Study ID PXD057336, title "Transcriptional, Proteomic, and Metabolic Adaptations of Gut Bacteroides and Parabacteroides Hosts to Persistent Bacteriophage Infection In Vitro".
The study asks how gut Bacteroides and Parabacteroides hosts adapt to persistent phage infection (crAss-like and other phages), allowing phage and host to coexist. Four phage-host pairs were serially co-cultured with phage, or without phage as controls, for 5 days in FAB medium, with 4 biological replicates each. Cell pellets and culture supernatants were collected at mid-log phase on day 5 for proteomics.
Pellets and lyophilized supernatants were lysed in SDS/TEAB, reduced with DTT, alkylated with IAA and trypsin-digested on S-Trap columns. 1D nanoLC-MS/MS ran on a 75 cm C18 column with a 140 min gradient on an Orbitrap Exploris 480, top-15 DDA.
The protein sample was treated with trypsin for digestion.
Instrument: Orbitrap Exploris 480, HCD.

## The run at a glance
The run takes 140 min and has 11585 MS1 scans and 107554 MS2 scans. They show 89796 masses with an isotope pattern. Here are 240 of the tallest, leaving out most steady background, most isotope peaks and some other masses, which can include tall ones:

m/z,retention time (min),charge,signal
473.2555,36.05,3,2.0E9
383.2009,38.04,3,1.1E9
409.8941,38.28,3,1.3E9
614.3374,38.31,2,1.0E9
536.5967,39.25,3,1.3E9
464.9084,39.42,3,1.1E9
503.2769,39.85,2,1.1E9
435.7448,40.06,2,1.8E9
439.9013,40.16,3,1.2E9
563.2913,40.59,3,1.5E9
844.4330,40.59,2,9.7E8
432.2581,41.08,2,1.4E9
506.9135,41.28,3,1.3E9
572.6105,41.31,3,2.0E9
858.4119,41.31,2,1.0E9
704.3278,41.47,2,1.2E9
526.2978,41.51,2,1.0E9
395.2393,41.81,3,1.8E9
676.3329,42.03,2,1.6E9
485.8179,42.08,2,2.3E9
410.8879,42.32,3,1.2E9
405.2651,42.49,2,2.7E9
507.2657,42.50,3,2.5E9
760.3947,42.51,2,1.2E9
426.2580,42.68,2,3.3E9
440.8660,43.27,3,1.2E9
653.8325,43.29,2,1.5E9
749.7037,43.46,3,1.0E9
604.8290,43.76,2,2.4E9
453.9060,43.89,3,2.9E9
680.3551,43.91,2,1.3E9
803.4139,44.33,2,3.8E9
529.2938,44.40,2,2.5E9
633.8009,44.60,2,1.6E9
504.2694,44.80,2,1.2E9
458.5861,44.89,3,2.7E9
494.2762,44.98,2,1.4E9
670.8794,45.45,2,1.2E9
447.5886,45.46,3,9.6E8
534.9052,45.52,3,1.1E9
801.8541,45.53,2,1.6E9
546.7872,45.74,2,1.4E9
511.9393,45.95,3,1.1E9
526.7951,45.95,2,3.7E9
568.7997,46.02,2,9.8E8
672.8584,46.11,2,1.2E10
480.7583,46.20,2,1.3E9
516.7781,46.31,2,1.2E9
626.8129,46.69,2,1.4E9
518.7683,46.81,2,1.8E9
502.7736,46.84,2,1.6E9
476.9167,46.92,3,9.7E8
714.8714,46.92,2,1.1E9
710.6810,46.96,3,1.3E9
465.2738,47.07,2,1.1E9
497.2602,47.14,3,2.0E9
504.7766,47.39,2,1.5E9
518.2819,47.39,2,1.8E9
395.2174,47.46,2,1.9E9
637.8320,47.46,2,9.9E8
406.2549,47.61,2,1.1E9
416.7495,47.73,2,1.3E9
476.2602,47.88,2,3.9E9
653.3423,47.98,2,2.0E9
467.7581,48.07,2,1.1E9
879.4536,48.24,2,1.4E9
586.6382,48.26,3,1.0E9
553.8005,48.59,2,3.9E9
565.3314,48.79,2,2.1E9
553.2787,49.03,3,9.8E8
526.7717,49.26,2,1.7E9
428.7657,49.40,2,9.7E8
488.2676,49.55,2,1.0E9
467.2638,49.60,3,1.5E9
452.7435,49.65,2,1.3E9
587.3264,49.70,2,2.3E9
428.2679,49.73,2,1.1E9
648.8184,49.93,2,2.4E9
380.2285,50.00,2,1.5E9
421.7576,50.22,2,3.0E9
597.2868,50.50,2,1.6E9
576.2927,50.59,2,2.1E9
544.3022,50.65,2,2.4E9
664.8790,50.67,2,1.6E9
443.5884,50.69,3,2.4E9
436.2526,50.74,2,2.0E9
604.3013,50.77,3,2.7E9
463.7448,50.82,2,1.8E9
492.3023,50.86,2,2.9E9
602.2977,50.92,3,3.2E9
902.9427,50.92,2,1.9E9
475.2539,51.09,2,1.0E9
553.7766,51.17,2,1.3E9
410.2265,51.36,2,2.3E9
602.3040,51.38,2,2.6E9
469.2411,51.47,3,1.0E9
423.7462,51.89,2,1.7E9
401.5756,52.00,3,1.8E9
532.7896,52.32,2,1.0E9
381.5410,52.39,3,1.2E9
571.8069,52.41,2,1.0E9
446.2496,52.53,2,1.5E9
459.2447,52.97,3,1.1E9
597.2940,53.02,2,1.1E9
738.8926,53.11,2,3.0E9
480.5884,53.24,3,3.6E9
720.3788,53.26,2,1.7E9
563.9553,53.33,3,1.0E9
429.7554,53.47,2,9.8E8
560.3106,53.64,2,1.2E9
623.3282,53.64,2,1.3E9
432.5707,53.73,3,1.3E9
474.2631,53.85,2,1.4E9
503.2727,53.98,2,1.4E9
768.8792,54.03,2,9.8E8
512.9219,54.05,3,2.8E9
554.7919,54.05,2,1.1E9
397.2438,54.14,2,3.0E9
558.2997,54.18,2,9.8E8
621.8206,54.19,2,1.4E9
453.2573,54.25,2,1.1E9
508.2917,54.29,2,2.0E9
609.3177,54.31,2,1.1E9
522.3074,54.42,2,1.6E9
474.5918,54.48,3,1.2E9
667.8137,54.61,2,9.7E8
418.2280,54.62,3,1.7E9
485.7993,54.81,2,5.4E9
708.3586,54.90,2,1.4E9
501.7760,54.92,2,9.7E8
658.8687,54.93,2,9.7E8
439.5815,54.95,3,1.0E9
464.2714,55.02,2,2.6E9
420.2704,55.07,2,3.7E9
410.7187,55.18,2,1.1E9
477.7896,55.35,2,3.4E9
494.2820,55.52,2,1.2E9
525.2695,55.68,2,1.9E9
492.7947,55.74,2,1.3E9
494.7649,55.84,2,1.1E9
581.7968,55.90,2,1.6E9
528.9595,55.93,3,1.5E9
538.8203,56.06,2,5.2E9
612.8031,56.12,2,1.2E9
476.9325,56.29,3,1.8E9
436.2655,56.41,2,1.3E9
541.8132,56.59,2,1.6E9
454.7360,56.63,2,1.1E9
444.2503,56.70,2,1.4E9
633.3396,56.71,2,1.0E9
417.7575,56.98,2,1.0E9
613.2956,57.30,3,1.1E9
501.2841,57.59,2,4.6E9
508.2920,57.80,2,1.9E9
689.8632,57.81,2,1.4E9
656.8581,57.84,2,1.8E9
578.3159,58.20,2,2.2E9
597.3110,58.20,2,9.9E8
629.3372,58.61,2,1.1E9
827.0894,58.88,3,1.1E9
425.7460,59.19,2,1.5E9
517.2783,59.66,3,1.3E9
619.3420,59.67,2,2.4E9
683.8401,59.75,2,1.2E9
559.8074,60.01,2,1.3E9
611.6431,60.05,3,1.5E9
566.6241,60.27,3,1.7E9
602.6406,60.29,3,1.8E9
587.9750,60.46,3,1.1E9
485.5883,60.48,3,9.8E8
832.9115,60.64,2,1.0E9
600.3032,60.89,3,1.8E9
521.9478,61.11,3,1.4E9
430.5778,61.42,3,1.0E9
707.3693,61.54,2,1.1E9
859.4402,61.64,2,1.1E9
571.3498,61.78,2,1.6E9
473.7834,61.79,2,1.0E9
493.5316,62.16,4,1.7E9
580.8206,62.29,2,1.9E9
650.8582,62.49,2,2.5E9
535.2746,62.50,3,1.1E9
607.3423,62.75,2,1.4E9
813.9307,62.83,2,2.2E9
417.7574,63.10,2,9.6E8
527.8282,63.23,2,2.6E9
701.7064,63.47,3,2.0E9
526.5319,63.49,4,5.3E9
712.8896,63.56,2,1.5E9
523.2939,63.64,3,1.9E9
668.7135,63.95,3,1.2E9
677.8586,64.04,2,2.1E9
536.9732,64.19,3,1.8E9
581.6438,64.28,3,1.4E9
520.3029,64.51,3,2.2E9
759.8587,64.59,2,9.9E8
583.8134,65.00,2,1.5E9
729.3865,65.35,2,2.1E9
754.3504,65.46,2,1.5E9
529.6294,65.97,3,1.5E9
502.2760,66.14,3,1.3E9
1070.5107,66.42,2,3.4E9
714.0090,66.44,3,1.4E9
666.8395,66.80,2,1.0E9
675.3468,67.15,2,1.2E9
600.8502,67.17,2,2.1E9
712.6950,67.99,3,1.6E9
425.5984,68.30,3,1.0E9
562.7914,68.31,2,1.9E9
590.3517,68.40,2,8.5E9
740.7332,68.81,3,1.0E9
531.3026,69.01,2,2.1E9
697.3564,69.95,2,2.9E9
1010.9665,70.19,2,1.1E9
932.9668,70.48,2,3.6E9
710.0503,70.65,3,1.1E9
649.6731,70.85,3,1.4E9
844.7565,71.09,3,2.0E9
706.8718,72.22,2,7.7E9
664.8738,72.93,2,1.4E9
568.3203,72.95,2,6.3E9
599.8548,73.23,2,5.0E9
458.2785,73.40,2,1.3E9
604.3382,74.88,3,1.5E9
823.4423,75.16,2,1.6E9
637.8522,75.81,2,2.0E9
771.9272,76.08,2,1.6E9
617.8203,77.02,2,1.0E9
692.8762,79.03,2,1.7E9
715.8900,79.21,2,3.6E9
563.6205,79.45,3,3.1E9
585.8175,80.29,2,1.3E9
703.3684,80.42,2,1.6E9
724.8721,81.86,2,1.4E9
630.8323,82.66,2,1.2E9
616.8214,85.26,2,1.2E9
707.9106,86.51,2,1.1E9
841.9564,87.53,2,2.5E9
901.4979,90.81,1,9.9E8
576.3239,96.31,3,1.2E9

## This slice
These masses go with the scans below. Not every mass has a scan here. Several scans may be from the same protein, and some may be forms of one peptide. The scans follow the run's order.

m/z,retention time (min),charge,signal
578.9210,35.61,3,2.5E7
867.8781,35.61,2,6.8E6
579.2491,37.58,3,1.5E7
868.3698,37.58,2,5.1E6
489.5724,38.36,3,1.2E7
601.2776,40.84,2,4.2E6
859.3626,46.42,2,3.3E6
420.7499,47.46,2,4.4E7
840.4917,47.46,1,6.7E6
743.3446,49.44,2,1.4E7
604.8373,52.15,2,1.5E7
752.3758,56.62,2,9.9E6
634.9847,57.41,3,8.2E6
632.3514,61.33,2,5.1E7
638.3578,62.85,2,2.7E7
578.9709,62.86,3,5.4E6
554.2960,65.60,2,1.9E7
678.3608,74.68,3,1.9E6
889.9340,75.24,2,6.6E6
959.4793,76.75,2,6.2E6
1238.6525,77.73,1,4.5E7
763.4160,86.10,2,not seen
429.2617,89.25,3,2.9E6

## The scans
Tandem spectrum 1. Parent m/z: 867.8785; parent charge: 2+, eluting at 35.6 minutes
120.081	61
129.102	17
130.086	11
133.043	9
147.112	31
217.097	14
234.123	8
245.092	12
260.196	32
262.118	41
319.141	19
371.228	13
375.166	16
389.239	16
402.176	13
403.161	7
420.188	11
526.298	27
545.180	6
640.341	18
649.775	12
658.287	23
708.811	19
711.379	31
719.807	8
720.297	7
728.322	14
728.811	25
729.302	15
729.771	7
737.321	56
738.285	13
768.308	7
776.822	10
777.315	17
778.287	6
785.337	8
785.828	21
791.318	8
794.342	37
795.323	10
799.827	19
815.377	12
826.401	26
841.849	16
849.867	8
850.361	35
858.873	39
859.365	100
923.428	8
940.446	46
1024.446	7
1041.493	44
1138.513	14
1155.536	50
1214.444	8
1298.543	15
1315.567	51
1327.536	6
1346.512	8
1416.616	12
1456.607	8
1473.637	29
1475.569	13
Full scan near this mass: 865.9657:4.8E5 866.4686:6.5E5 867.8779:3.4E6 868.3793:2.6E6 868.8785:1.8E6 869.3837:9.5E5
Fragment matches: 147.11: y1 | 260.20: y2 | 389.24: y3 | 526.30: y4 | 640.34: y5 | 711.38: y6 | 826.40: y7 | 940.45: y8 | 1041.49: y9 | 1155.54: y10 | 1315.57: y11 | 658.29: y11++ | 1416.62: y12 | 708.81: y12++ | 1473.64: y13 | 737.32: y13++ | 794.34: y14++ | 262.12: b2 | 319.14: b3 | 420.19: b4 | 1346.51: b12 | 1475.57: b13 | 738.29: b13++ | 129.10: y1-H2O | 130.09: y1-NH3 | 371.23: y3-H2O | 923.43: y8-NH3 | 1138.51: y10-NH3 | 1298.54: y11-NH3 | 649.78: y11-NH3++ | 1456.61: y13-NH3 | 728.32: y13-H2O++ | 728.81: y13-NH3++ | 785.34: y14-H2O++ | 245.09: b2-NH3 | 402.18: b4-H2O | 403.16: b4-NH3 | 778.29: b7-NH3 | 729.77: b13-NH3++ | 234.12: a2 | 858.87: p-H2O++ | 859.37: p-NH3++ | 120.08: imm F | 133.04: imm C(cam)
Top hit: FNGTC(+57.02)NTNDANHEIK
P(correct): 0.99
Source protein: Polymer-forming cytoskeletal protein (DWX27_11720, A0AAQ0LNF5, Bacteroides intestinalis)

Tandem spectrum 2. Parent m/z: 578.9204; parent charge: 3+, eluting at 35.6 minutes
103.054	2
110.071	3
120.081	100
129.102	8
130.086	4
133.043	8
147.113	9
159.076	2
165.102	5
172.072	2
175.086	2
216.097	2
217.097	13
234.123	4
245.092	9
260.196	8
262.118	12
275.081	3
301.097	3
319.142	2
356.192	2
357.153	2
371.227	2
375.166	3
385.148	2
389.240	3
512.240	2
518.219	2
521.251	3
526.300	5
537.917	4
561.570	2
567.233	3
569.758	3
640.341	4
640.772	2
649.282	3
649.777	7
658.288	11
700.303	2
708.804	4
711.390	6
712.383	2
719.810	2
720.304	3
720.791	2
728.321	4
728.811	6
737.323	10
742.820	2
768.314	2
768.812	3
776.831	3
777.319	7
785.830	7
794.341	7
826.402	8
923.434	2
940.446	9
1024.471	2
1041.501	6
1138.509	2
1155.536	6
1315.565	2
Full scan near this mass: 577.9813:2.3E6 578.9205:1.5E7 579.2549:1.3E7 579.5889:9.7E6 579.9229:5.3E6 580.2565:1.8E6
Same neutral mass as scan 1, at another charge and at about the same time. The peaks in common include scan 1's y8, y9, y10, y11, y11++, y12++, y13++ and y14++.
Fragment matches: 147.11: y1 | 260.20: y2 | 389.24: y3 | 526.30: y4 | 640.34: y5 | 356.19: y6++ | 826.40: y7 | 940.45: y8 | 1041.50: y9 | 521.25: y9++ | 1155.54: y10 | 1315.57: y11 | 658.29: y11++ | 708.80: y12++ | 737.32: y13++ | 794.34: y14++ | 262.12: b2 | 319.14: b3 | 129.10: y1-H2O | 130.09: y1-NH3 | 371.23: y3-H2O | 1024.47: y9-NH3 | 512.24: y9-H2O++ | 1138.51: y10-NH3 | 569.76: y10-NH3++ | 649.28: y11-H2O++ | 649.78: y11-NH3++ | 700.30: y12-NH3++ | 728.32: y13-H2O++ | 728.81: y13-NH3++ | 245.09: b2-NH3 | 234.12: a2 | 159.08: int GT | 172.07: int NG | 216.10: int NT | 275.08: int C(+57.02)N | 110.07: imm H | 120.08: imm F | 133.04: imm C(cam)
Top hit: FNGTC(+57.02)NTNDANHEIK
P(correct): 0.99
Source protein: Polymer-forming cytoskeletal protein (DWX27_11720, A0AAQ0LNF5, Bacteroides intestinalis)

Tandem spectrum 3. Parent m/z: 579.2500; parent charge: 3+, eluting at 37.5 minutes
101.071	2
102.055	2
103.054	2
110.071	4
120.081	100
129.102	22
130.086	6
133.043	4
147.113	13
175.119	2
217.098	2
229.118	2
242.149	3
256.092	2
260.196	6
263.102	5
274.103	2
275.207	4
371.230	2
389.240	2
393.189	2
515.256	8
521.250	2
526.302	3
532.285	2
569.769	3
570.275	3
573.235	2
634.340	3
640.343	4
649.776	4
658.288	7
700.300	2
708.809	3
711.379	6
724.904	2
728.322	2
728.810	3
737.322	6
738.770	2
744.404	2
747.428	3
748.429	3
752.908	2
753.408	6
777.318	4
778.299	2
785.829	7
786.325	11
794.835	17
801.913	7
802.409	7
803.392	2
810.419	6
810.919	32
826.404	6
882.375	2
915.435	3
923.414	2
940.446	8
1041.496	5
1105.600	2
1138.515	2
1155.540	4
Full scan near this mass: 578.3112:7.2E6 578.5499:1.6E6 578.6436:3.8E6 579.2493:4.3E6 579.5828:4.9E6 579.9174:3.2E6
Relative to scan 1, this peptide measures about 0.99 Da heavier. The peaks in common include that scan's y6, y7, y8, y9, y10, y11++, y12++ and y13++. Shifted by that mass, divided by the ion's charge: that scan's b2 to 263.10, b13++ to 738.77, y14++ to 794.84.
Fragment matches: 147.11: y1 | 260.20: y2 | 389.24: y3 | 526.30: y4 | 640.34: y5 | 711.38: y6 | 826.40: y7 | 940.45: y8 | 1041.50: y9 | 521.25: y9++ | 1155.54: y10 | 658.29: y11++ | 708.81: y12++ | 737.32: y13++ | 794.84: y14++ | 263.10: b2 | 738.77: b13++ | 129.10: y1-H2O | 130.09: y1-NH3 | 371.23: y3-H2O | 923.41: y8-NH3 | 1138.52: y10-NH3 | 649.78: y11-NH3++ | 700.30: y12-NH3++ | 728.32: y13-H2O++ | 728.81: y13-NH3++ | 785.83: y14-H2O++ | 256.09: int N(+0.98)GT-H2O | 274.10: int N(+0.98)GT | 102.06: imm E | 110.07: imm H | 120.08: imm F | 133.04: imm C(cam) | 786.33: y14-H2O++ isotope
Top hit: FN(+0.98)GTC(+57.02)NTNDANHEIK
P(correct): 0.99
Source protein: Polymer-forming cytoskeletal protein (DWX27_11720, A0AAQ0LNF5, Bacteroides intestinalis)

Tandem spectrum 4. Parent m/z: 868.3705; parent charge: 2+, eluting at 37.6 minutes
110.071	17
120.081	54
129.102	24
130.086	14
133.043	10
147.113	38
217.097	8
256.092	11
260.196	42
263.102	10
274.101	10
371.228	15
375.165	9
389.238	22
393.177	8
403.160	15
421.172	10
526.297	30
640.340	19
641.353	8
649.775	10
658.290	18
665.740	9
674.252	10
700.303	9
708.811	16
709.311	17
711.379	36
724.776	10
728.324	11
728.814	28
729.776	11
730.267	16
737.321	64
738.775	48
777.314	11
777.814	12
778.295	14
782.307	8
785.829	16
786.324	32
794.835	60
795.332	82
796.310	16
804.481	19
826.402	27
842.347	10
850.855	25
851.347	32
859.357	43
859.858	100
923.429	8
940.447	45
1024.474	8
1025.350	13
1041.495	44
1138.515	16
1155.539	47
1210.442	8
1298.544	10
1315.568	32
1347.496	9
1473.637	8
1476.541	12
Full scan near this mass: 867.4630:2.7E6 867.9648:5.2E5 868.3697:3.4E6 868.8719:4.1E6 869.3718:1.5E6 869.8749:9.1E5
Same neutral mass as scan 3, in a different charge state and at about the same time. Recurring here: scan 3's y7, y8, y9, y10, y11++, y12++, y13++ and y14++.
Fragment matches: 147.11: y1 | 260.20: y2 | 389.24: y3 | 526.30: y4 | 640.34: y5 | 711.38: y6 | 826.40: y7 | 940.45: y8 | 1041.50: y9 | 1155.54: y10 | 1315.57: y11 | 658.29: y11++ | 708.81: y12++ | 1473.64: y13 | 737.32: y13++ | 794.84: y14++ | 263.10: b2 | 421.17: b4 | 1210.44: b11 | 1347.50: b12 | 674.25: b12++ | 1476.54: b13 | 738.78: b13++ | 129.10: y1-H2O | 130.09: y1-NH3 | 371.23: y3-H2O | 923.43: y8-NH3 | 1024.47: y9-NH3 | 1138.52: y10-NH3 | 1298.54: y11-NH3 | 649.78: y11-NH3++ | 700.30: y12-NH3++ | 728.81: y13-NH3++ | 785.83: y14-H2O++ | 403.16: b4-H2O | 665.74: b12-NH3++ | 729.78: b13-H2O++ | 730.27: b13-NH3++ | 393.18: a4 | 859.36: p-H2O++ | 859.86: p-NH3++ | 256.09: int N(+0.98)GT-H2O | 274.10: int N(+0.98)GT | 110.07: imm H | 120.08: imm F | 133.04: imm C(cam) | 709.31: y12++ isotope | 795.33: y14++ isotope
Top hit: FN(+0.98)GTC(+57.02)NTNDANHEIK
P(correct): 0.99
Source protein: Polymer-forming cytoskeletal protein (DWX27_11720, A0AAQ0LNF5, Bacteroides intestinalis)

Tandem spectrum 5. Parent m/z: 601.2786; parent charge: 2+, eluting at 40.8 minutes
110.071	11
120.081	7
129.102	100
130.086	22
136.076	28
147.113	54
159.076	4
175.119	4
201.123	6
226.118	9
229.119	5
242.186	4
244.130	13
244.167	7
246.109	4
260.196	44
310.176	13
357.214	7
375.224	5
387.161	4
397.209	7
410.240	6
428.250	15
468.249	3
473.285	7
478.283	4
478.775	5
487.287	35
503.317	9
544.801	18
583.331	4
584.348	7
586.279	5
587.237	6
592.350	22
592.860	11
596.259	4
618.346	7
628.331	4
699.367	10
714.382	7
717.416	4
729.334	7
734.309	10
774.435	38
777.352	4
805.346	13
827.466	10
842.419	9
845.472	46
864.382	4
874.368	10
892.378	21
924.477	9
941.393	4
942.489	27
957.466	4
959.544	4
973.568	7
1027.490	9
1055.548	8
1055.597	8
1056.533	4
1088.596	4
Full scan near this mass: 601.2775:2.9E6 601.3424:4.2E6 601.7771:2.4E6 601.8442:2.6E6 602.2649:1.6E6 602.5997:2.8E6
Fragment matches: 147.11: y1 | 310.18: y2 | 397.21: y3 | 468.25: y4 | 387.16: b3 | 587.24: b5 | 734.31: b6 | 805.35: b7 | 892.38: b8 | 129.10: y1-H2O | 130.09: y1-NH3 | 874.37: b8-H2O | 777.35: a7 | 864.38: a8 | 120.08: imm F | 136.08: imm Y
Top hit: RDDEAFASYK
P(correct): 0.99
Source protein: Insulinase family protein (DWW10_02585, A0A412YHV5, Bacteroides intestinalis)
Looks chimeric with: TGSLLC(+57.02)GHEVK (2+, m/z 600.81): 159.08: b2 | 246.11: b3 | 375.22: y3 | 729.33: y6 | 842.42: y7

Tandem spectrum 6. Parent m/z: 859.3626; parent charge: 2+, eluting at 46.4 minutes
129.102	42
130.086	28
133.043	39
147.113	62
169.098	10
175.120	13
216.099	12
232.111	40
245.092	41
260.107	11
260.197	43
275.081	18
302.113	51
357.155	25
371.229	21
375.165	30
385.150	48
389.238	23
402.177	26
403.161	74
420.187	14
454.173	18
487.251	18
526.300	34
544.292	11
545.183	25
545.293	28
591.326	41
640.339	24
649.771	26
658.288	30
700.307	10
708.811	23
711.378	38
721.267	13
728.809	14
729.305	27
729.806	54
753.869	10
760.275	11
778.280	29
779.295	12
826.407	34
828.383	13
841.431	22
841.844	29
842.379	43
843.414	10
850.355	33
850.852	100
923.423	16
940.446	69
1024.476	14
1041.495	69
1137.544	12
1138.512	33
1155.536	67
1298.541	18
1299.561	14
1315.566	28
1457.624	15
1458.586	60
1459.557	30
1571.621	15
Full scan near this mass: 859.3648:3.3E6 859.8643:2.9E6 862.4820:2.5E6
Relative to scan 2, the neutral mass is about 17.03 Da lighter. The peaks in common include scan 2's y5, y7, y8, y9, y10, y11, y11++ and y12++. Moved by the same mass: that scan's b2 to 245.09, b3 to 302.11.
Fragment matches: 147.11: y1 | 260.20: y2 | 389.24: y3 | 526.30: y4 | 640.34: y5 | 711.38: y6 | 826.41: y7 | 940.45: y8 | 1041.50: y9 | 1155.54: y10 | 1315.57: y11 | 658.29: y11++ | 708.81: y12++ | 245.09: b2 | 302.11: b3 | 403.16: b4 | 778.28: b7 | 1571.62: b14 | 129.10: y1-H2O | 130.09: y1-NH3 | 371.23: y3-H2O | 923.42: y8-NH3 | 1024.48: y9-NH3 | 1138.51: y10-NH3 | 1298.54: y11-NH3 | 649.77: y11-NH3++ | 728.81: y13-NH3++ | 385.15: b4-H2O | 545.18: b5-H2O | 760.28: b7-H2O | 375.17: a4 | 850.36: p-H2O++ | 850.85: p-NH3++ | 216.10: int NT | 275.08: int C(+57.02)N | 133.04: imm C(cam)
Top hit: FN(-17.03)GTC(+57.02)NTNDANHEIK
P(correct): 0.70
Source protein: Polymer-forming cytoskeletal protein (DWX27_11720, A0AAQ0LNF5, Bacteroides intestinalis), if the peptide is right

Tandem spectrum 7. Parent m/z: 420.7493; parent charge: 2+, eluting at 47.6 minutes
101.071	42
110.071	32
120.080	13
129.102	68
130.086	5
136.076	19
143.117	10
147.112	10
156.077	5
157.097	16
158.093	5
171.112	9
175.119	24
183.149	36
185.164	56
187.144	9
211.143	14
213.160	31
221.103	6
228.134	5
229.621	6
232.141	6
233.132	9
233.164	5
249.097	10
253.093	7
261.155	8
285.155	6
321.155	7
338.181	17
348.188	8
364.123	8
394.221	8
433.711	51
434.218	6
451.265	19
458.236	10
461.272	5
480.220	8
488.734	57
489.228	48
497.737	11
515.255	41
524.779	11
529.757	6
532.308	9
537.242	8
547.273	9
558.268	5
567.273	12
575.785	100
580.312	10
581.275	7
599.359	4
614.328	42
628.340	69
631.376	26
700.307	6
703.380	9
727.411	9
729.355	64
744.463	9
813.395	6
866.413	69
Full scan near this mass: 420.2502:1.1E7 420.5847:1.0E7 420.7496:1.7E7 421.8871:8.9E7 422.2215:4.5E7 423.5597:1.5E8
Fragment matches: 175.12: y1 | 232.14: y2 | 458.24: y4 | 229.62: y4++ | 515.26: y5 | 628.34: y6 | 727.41: y7 | 213.16: b2 | 158.09: y1-NH3 | 185.16: a2
Top hit: IVIGPEGR
P(correct): 0.99
Source protein: Polymer-forming cytoskeletal protein (DWX27_11720, A0AAQ0LNF5, Bacteroides intestinalis)

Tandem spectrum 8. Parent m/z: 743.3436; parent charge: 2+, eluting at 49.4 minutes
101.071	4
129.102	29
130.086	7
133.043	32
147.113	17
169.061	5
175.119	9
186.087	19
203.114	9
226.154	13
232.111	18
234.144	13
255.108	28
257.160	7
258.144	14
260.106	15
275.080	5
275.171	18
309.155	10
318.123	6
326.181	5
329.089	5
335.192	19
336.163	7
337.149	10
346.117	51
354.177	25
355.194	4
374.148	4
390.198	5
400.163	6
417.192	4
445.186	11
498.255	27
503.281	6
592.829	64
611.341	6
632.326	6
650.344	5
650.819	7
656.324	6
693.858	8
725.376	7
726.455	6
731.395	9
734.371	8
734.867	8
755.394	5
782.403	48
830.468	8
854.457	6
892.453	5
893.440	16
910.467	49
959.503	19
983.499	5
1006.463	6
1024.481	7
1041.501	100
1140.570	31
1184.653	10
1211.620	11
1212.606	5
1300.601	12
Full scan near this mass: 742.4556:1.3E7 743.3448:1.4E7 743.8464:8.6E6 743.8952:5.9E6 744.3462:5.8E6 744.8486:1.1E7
Fragment matches: 147.11: y1 | 234.14: y2 | 335.19: y3 | 498.26: y4 | 611.34: y5 | 725.38: y6 | 782.40: y7 | 910.47: y8 | 1041.50: y9 | 1140.57: y10 | 1300.60: y11 | 186.09: b2 | 346.12: b3 | 445.19: b4 | 129.10: y1-H2O | 130.09: y1-NH3 | 892.45: y8-H2O | 893.44: y8-NH3 | 1024.48: y9-NH3 | 169.06: b2-NH3 | 329.09: b3-NH3 | 318.12: a3 | 417.19: a4 | 232.11: int C(+57.02)V-CO | 260.11: int C(+57.02)V | 275.08: int NC(+57.02) | 374.15: int NC(+57.02)V | 101.07: imm Q | 133.04: imm C(cam)
Top hit: ANC(+57.02)VMQGNIYTSK
P(correct): 0.99
Source protein: Polymer-forming cytoskeletal protein (DWX27_11720, A0AAQ0LNF5, Bacteroides intestinalis)
Looks chimeric with: VSDPKEVVELDQK (2+, m/z 743.39): 275.17: y2 | 390.20: y3 | 503.28: y4 | 632.33: y5 | 656.32: b6 | 731.40: y6 | 755.39: b7 | 854.46: b8 | 959.50: y8 | 983.50: b9 | 1184.65: y10 | 1211.62: b11

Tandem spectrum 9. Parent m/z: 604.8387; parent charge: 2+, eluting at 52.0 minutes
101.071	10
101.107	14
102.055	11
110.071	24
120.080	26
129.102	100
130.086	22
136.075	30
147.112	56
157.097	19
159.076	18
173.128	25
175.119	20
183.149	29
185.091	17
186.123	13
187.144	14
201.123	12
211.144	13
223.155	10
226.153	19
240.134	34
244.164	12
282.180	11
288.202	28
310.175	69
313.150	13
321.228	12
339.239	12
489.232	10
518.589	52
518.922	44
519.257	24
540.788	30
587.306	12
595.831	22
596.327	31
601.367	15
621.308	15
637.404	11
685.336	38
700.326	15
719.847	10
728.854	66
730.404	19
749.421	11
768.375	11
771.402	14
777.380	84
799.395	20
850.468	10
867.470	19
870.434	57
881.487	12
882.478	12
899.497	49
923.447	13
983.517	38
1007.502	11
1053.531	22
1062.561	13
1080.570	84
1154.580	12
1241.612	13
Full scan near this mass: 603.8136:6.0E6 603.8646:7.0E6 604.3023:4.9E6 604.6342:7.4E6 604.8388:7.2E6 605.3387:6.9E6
Fragment matches: 147.11: y1 | 310.18: y2 | 700.33: y5 | 799.40: y6 | 870.43: y7 | 983.52: y8 | 1080.57: y9 | 540.79: y9++ | 226.15: b2 | 339.24: b3 | 637.40: b6 | 899.50: b8 | 1062.56: b9 | 129.10: y1-H2O | 130.09: y1-NH3 | 321.23: b3-H2O | 881.49: b8-H2O | 882.48: b8-NH3 | 101.11: a1 | 595.83: p-H2O++ | 596.33: p-NH3++ | 183.15: int PI-CO | 211.14: int PI | 282.18: int PIA | 101.07: imm Q | 120.08: imm F | 136.08: imm Y
Top hit: KPIAVQFDYK
P(correct): 0.99
Source protein: Glycoside hydrolase xylanase (DWZ32_21765, A0AB37M716, Bacteroides intestinalis)
Looks chimeric with: ASVPSGASTGEHEALELR (3+, m/z 604.30): 159.08: b2 | 175.12: y1 | 288.20: y2 | 601.37: y5 | 730.40: y6 | 867.47: y7 | 1053.53: y9 | 1154.58: y10 | 1241.61: y11

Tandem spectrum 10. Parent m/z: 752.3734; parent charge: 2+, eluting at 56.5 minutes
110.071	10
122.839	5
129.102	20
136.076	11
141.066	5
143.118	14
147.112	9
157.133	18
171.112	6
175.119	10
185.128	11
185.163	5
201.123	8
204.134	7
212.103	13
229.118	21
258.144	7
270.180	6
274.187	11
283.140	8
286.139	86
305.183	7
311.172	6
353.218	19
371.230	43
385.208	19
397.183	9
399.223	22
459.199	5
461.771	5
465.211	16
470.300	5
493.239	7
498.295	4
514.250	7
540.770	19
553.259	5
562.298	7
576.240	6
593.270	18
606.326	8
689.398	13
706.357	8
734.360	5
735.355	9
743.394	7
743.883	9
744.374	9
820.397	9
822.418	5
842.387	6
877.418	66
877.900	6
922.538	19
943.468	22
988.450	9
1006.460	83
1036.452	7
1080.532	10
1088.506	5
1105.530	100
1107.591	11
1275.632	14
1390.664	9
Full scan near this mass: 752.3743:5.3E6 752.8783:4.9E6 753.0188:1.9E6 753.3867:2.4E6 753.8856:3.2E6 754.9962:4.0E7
Fragment matches: 147.11: y1 | 204.13: y2 | 305.18: y3 | 465.21: y4 | 593.27: y5 | 706.36: y6 | 820.40: y7 | 877.42: y8 | 1006.46: y9 | 1105.53: y10 | 1275.63: y12 | 1390.66: y13 | 229.12: b2 | 286.14: b3 | 399.22: b4 | 498.30: b5 | 129.10: y1-H2O | 576.24: y5-NH3 | 988.45: y9-H2O | 1088.51: y10-NH3 | 201.12: a2 | 258.14: a3 | 371.23: a4 | 470.30: a5 | 143.12: int GI-CO | 171.11: int GI | 270.18: int GIV | 385.21: int DGIV
Top hit: IDGIVEGNIQC(+57.02)TGK
P(correct): 0.99
Source protein: Polymer-forming cytoskeletal protein (DWX27_11720, A0AAQ0LNF5, Bacteroides intestinalis)

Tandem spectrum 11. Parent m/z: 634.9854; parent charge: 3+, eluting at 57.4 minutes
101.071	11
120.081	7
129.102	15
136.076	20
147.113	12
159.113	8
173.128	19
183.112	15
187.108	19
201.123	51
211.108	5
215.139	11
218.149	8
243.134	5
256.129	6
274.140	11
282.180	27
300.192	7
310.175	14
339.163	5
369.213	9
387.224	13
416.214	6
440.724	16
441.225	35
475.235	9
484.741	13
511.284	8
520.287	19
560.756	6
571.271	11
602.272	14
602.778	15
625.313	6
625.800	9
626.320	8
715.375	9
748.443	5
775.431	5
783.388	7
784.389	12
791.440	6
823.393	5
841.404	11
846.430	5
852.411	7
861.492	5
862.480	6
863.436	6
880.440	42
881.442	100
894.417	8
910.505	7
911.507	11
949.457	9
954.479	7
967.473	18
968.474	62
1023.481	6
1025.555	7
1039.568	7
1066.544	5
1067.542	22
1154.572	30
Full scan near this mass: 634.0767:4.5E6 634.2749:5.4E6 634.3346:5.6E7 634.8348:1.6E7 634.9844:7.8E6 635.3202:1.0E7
Fragment matches: 147.11: y1 | 416.21: y4 | 852.41: y8 | 949.46: y9 | 475.24: y9++ | 215.14: b2 | 841.40: b8 | 129.10: y1-H2O | 187.11: y2-NH3 | 823.39: b8-H2O | 120.08: imm F
Top hit: LTTHSATELPSTFTPDGK
P(correct): 0.90
Source protein: Tricorn protease homolog (EAJ06_18145, A0A4Q5HAB0, Bacteroides intestinalis)
Looks chimeric with: ISVSPGTSIDYK (2+, m/z 633.83): 201.12: b2 | 300.19: b3 | 310.18: y2 | 387.22: b4 | 783.39: y7 | 880.44: y8 | 967.47: y9 | 1066.54: y10

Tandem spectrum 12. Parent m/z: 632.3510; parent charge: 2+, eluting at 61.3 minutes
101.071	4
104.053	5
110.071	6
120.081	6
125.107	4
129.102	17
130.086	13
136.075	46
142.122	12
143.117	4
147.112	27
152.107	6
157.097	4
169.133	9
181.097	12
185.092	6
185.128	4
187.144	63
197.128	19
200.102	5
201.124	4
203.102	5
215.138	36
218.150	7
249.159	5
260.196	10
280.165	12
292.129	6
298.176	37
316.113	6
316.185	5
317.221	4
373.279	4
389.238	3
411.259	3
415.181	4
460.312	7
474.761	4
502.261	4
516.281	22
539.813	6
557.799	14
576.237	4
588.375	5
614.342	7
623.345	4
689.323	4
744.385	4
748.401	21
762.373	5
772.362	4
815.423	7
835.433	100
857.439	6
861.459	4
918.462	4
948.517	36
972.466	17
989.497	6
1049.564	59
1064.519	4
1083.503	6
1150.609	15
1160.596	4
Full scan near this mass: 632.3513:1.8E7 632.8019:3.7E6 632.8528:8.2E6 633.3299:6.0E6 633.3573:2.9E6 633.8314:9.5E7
Fragment matches: 147.11: y1 | 260.20: y2 | 373.28: y3 | 460.31: y4 | 588.38: y5 | 748.40: y6 | 835.43: y7 | 948.52: y8 | 474.76: y8++ | 1049.56: y9 | 1150.61: y10 | 215.14: b2 | 316.19: b3 | 129.10: y1-H2O | 130.09: y1-NH3 | 516.28: y9-H2O++ | 197.13: b2-H2O | 298.18: b3-H2O | 411.26: b4-H2O | 187.14: a2 | 623.35: p-H2O++ | 185.09: int TT-H2O | 201.12: int LS | 203.10: int TT | 101.07: imm Q
Top hit: LTTLSC(+57.02)QSLIK
P(correct): 0.99
Source protein: Polymer-forming cytoskeletal protein (DWX27_11720, A0AAQ0LNF5, Bacteroides intestinalis)

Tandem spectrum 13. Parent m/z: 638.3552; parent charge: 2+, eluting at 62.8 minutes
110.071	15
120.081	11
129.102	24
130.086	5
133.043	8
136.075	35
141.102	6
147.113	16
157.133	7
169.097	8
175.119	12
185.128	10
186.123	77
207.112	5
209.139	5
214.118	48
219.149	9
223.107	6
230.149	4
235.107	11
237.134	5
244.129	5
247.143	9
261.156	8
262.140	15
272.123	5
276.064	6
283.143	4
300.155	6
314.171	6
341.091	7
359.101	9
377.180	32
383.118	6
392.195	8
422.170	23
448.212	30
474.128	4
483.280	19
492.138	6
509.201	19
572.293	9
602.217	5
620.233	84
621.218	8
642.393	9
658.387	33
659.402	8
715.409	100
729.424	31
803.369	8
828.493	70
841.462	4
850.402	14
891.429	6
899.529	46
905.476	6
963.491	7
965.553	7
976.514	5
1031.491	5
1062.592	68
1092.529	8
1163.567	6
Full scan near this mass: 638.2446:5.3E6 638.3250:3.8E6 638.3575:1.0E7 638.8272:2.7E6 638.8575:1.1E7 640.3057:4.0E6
Fragment matches: 175.12: y1 | 658.39: y6 | 715.41: y7 | 828.49: y8 | 899.53: y9 | 1062.59: y10 | 214.12: b2 | 377.18: b3 | 186.12: a2 | 157.13: int AI-CO | 185.13: int AI | 207.11: int YA-CO | 235.11: int YA | 136.08: imm Y
Top hit: NVYAIGPTATIR
P(correct): 0.99
Source protein: Glycoside hydrolase xylanase (DWZ32_21765, A0AB37M716, Bacteroides intestinalis)

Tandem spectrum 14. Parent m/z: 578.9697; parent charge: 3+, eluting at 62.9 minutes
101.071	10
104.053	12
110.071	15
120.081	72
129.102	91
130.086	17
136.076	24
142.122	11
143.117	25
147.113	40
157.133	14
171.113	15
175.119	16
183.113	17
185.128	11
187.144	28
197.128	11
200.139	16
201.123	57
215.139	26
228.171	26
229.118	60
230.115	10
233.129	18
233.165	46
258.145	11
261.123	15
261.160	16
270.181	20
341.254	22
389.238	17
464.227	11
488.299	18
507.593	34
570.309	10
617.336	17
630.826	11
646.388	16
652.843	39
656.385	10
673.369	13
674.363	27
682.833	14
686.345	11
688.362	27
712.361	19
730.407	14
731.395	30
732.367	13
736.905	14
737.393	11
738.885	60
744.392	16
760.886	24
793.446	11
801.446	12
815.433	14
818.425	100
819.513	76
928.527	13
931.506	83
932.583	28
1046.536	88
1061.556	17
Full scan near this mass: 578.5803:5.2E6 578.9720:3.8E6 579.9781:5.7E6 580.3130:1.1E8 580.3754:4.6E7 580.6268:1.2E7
Fragment matches: 147.11: y1 | 488.30: y4 | 617.34: y5 | 732.37: y6 | 1046.54: y9 | 630.83: y11++ | 712.36: y12++ | 760.89: y13++ | 507.59: y13+++ | 215.14: b2 | 129.10: y1-H2O | 130.09: y1-NH3 | 261.12: y2-NH3 | 197.13: b2-H2O | 187.14: a2 | 104.05: imm M | 136.08: imm Y
Top hit: LTPYVDKVSDEPLMK
P(correct): 0.99
Source protein: Insulinase family protein (DWW10_02585, A0A412YHV5, Bacteroides intestinalis)

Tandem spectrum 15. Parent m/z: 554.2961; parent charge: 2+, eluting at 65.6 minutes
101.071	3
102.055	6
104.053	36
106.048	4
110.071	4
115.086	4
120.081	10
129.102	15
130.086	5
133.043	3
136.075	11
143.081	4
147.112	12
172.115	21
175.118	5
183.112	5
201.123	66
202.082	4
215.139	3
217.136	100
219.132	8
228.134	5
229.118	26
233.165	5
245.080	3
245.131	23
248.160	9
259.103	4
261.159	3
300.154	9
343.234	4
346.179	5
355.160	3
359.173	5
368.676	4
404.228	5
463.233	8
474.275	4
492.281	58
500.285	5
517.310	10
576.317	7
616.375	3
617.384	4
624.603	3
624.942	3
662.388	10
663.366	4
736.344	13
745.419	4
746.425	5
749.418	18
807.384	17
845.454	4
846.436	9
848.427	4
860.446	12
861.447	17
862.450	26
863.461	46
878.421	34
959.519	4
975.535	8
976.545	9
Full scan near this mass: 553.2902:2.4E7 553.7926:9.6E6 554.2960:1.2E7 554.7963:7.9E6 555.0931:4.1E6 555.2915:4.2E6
Fragment matches: 147.11: y1 | 248.16: y2 | 492.28: y4 | 662.39: y6 | 749.42: y7 | 863.46: y8 | 976.55: y9 | 245.13: b2 | 359.17: b3 | 129.10: y1-H2O | 130.09: y1-NH3 | 474.28: y4-H2O | 845.45: y8-H2O | 846.44: y8-NH3 | 959.52: y9-NH3 | 217.14: a2 | 202.08: int NS | 228.13: int LN | 259.10: int NSG | 104.05: imm M | 120.08: imm F
Top hit: MLNSGIPFTK
P(correct): 0.99
Source protein: Glycoside hydrolase xylanase (DWZ32_21765, A0AB37M716, Bacteroides intestinalis)
Looks chimeric with: DIAAC(+57.02)LGQMK (2+, m/z 553.77): 229.12: b2 | 300.15: b3 | 463.23: y4 | 576.32: y5 | 736.34: y6 | 807.38: y7 | 878.42: y8

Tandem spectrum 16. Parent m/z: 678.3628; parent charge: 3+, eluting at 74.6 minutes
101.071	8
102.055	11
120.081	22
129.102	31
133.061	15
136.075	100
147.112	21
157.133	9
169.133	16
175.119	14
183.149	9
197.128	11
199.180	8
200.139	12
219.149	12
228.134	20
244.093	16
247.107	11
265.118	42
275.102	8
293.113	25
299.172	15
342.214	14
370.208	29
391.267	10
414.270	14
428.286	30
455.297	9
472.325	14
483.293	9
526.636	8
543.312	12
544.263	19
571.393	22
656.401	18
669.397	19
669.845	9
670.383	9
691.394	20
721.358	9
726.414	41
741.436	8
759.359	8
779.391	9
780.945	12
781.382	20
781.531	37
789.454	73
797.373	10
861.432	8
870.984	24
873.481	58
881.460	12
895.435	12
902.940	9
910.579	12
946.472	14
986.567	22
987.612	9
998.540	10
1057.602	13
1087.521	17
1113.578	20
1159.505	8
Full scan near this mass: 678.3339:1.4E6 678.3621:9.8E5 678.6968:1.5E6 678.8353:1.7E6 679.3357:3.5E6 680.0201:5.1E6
Fragment matches: 175.12: y1 | 472.33: y4 | 571.39: y5 | 781.53: y7 | 391.27: y7++ | 910.58: y8 | 691.39: y12++ | 789.45: y14++ | 526.64: y14+++ | 870.98: y15++ | 293.11: b2 | 781.38: b13++ | 342.21: y3-NH3 | 455.30: y4-NH3 | 780.95: y14-NH3++ | 275.10: b2-H2O | 102.06: a1 | 265.12: a2 | 136.08: imm Y
Top hit: EYYPVNDNKEPIVLIAR
P(correct): 0.99
Source protein: Insulinase family protein (DWW10_02585, A0A412YHV5, Bacteroides intestinalis)
Looks chimeric with: AGVAAIFGPGTPVAK (2+, m/z 678.39): 147.11: y1 | 228.13: b3 | 299.17: b4 | 370.21: b5 | 414.27: y4 | 483.29: b6 | 669.40: y7 | 726.41: y8 | 873.48: y9 | 986.57: y10 | 1057.60: y11

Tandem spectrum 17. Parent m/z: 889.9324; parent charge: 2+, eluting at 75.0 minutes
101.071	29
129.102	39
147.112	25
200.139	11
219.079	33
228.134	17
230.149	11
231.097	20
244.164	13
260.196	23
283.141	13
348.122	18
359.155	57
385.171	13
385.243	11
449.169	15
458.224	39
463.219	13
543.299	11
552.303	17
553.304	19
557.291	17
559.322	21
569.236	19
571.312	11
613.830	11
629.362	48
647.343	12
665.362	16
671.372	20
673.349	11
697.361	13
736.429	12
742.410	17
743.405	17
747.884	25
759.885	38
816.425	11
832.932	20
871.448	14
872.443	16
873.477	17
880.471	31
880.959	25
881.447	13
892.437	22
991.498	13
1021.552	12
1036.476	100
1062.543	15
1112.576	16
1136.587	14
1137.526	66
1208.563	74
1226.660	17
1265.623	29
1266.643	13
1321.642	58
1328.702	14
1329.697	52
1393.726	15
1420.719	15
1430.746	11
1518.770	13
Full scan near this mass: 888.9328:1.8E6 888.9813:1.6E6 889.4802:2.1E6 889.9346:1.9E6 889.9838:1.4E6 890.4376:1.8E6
Fragment matches: 147.11: y1 | 569.24: y4 | 1036.48: y9 | 1137.53: y10 | 1208.56: y11 | 1321.64: y12 | 1420.72: y13 | 231.10: b2 | 359.16: b3 | 458.22: b4 | 571.31: b5 | 129.10: y1-H2O | 553.30: b5-H2O | 385.24: int VLAT | 101.07: imm Q
Top hit: TEQVLATPAEAVC(+57.02)FDK
P(correct): 0.99
Source protein: Tricorn protease homolog (EAJ06_18145, A0A4Q5HAB0, Bacteroides intestinalis)
Looks chimeric with: M(+15.99)AETPSGMLNAVGLQNK (2+, m/z 888.94): 219.08: b2 | 348.12: b3 | 449.17: b4 | 559.32: y5 | 1328.70: y13

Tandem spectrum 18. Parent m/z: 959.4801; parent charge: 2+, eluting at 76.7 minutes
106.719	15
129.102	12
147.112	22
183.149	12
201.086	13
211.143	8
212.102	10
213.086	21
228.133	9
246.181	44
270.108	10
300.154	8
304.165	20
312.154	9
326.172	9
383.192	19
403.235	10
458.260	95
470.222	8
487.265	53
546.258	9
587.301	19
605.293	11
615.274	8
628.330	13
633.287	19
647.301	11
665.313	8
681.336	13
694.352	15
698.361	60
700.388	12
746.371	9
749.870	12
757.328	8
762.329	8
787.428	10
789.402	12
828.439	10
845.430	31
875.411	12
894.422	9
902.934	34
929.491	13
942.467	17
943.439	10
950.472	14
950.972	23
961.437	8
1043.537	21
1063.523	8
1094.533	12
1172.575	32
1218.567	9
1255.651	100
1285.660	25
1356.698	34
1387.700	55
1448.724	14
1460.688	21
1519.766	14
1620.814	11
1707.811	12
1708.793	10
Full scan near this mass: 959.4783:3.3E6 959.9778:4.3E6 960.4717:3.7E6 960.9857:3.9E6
Fragment matches: 147.11: y1 | 246.18: y2 | 458.26: y4 | 587.30: y5 | 700.39: y6 | 828.44: y7 | 929.49: y8 | 1043.54: y9 | 1172.58: y10 | 1285.66: y11 | 1448.72: y12 | 1707.81: y15 | 902.93: y16++ | 211.14: b2 | 326.17: b3 | 383.19: b4 | 470.22: b5 | 633.29: b6 | 746.37: b7 | 875.41: b8 | 1218.57: b11 | 1460.69: b13 | 129.10: y1-H2O | 894.42: y16-NH3++ | 615.27: b6-H2O | 183.15: a2 | 605.29: a6 | 950.47: p-H2O++ | 950.97: p-NH3++ | 213.09: int PD | 270.11: int PDG | 312.15: int PDV
Top hit: LPDGSYLENTQLEPDVK
P(correct): 0.99
Source protein: Tricorn protease homolog (EAJ06_18145, A0A4Q5HAB0, Bacteroides intestinalis)
Looks chimeric with: FGVVQPNIQSLEDKMGR (2+, m/z 959.50): 304.17: b3 | 403.24: b4 | 1063.52: y9 | 1387.70: y12

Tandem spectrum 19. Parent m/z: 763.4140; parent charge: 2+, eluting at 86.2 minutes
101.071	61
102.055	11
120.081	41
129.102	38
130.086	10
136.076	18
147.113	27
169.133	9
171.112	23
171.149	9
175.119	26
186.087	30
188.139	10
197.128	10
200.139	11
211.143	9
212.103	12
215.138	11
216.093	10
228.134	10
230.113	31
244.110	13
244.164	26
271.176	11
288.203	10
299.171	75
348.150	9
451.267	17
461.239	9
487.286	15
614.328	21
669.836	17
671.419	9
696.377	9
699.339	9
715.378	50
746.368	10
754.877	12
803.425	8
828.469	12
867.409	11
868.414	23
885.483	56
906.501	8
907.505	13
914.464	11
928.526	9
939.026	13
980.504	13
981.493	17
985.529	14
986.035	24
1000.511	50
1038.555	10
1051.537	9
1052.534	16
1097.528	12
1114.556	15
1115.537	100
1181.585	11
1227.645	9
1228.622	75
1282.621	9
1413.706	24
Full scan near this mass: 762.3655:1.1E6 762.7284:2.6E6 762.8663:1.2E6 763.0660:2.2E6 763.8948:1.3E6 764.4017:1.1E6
Fragment matches: 175.12: y1 | 288.20: y2 | 451.27: y3 | 614.33: y4 | 715.38: y5 | 828.47: y6 | 885.48: y7 | 1114.56: y9 | 1227.65: y10 | 171.11: b2 | 271.18: y2-NH3 | 1097.53: y9-NH3 | 136.08: imm Y
Top hit: IGKLDNGLTYYIR
P(correct): 0.80
Could also be: IGKLNDGLTYYIR (prob. 0.05)
Source protein: Insulinase family protein (DWW10_02585, A0A412YHV5, Bacteroides intestinalis), if the peptide is right

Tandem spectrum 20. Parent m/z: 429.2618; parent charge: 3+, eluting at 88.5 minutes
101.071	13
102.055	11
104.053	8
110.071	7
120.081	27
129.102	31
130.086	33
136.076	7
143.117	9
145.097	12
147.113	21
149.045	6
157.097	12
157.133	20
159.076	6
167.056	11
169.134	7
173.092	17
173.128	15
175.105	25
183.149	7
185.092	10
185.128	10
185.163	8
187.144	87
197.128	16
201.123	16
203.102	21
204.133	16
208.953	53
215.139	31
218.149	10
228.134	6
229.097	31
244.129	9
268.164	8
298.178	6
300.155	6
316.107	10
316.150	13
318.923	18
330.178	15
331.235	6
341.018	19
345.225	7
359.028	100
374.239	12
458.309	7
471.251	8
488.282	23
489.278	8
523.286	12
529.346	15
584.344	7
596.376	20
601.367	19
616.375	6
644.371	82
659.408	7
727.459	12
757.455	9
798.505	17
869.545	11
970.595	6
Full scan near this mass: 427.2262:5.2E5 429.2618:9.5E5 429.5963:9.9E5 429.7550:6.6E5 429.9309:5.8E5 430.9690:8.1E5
Fragment matches: nothing assigned
Top hit: no reliable match

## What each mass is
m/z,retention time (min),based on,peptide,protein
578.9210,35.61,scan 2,FNGTC(+57.02)NTNDANHEIK,Polymer-forming cytoskeletal protein (A0AAQ0LNF5)
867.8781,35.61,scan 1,FNGTC(+57.02)NTNDANHEIK,Polymer-forming cytoskeletal protein (A0AAQ0LNF5)
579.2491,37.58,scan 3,FN(+0.98)GTC(+57.02)NTNDANHEIK,Polymer-forming cytoskeletal protein (A0AAQ0LNF5)
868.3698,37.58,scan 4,FN(+0.98)GTC(+57.02)NTNDANHEIK,Polymer-forming cytoskeletal protein (A0AAQ0LNF5)
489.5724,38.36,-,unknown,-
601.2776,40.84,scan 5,RDDEAFASYK,Insulinase family protein (A0A412YHV5)
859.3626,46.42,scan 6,FN(-17.03)GTC(+57.02)NTNDANHEIK (uncertain),"Polymer-forming cytoskeletal protein (A0AAQ0LNF5), if the peptide is right"
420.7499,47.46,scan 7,IVIGPEGR,Polymer-forming cytoskeletal protein (A0AAQ0LNF5)
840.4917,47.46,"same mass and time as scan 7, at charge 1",IVIGPEGR,Polymer-forming cytoskeletal protein (A0AAQ0LNF5)
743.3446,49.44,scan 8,ANC(+57.02)VMQGNIYTSK,Polymer-forming cytoskeletal protein (A0AAQ0LNF5)
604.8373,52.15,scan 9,KPIAVQFDYK,Glycoside hydrolase xylanase (A0AB37M716)
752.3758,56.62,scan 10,IDGIVEGNIQC(+57.02)TGK,Polymer-forming cytoskeletal protein (A0AAQ0LNF5)
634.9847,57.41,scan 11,LTTHSATELPSTFTPDGK,Tricorn protease homolog (A0A4Q5HAB0)
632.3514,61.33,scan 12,LTTLSC(+57.02)QSLIK,Polymer-forming cytoskeletal protein (A0AAQ0LNF5)
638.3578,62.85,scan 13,NVYAIGPTATIR,Glycoside hydrolase xylanase (A0AB37M716)
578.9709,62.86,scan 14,LTPYVDKVSDEPLMK,Insulinase family protein (A0A412YHV5)
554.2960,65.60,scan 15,MLNSGIPFTK,Glycoside hydrolase xylanase (A0AB37M716)
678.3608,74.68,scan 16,EYYPVNDNKEPIVLIAR,Insulinase family protein (A0A412YHV5)
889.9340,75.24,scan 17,TEQVLATPAEAVC(+57.02)FDK,Tricorn protease homolog (A0A4Q5HAB0)
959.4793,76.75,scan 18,LPDGSYLENTQLEPDVK,Tricorn protease homolog (A0A4Q5HAB0)
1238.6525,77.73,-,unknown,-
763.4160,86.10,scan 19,IGKLDNGLTYYIR (uncertain),"Insulinase family protein (A0A412YHV5), if the peptide is right"
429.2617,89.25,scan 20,unknown,-

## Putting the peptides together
- Scans 1, 2, 3, 4, 7, 8, 10 and 12: 5 peptides of Polymer-forming cytoskeletal protein (DWX27_11720, A0AAQ0LNF5, Bacteroides intestinalis). These scans cover residues 16-26, 37-58, 88-100 and 109-123 of its 130 residues. Scan 6 may belong here too.
- Scans 5, 14 and 16: 3 peptides of Insulinase family protein (DWW10_02585, A0A412YHV5, Bacteroides intestinalis). These scans cover residues 261-277, 495-509 and 638-647 of its 939 residues. Scan 19 may belong here too.
- Scans 9, 13 and 15: 3 peptides of Glycoside hydrolase xylanase (DWZ32_21765, A0AB37M716, Bacteroides intestinalis). These scans cover residues 60-71 and 157-176 of its 326 residues.
- Scans 11, 17 and 18: 3 peptides of Tricorn protease homolog (EAJ06_18145, A0A4Q5HAB0, Bacteroides intestinalis). These scans cover residues 102-119, 154-169 and 1022-1038 of its 1066 residues.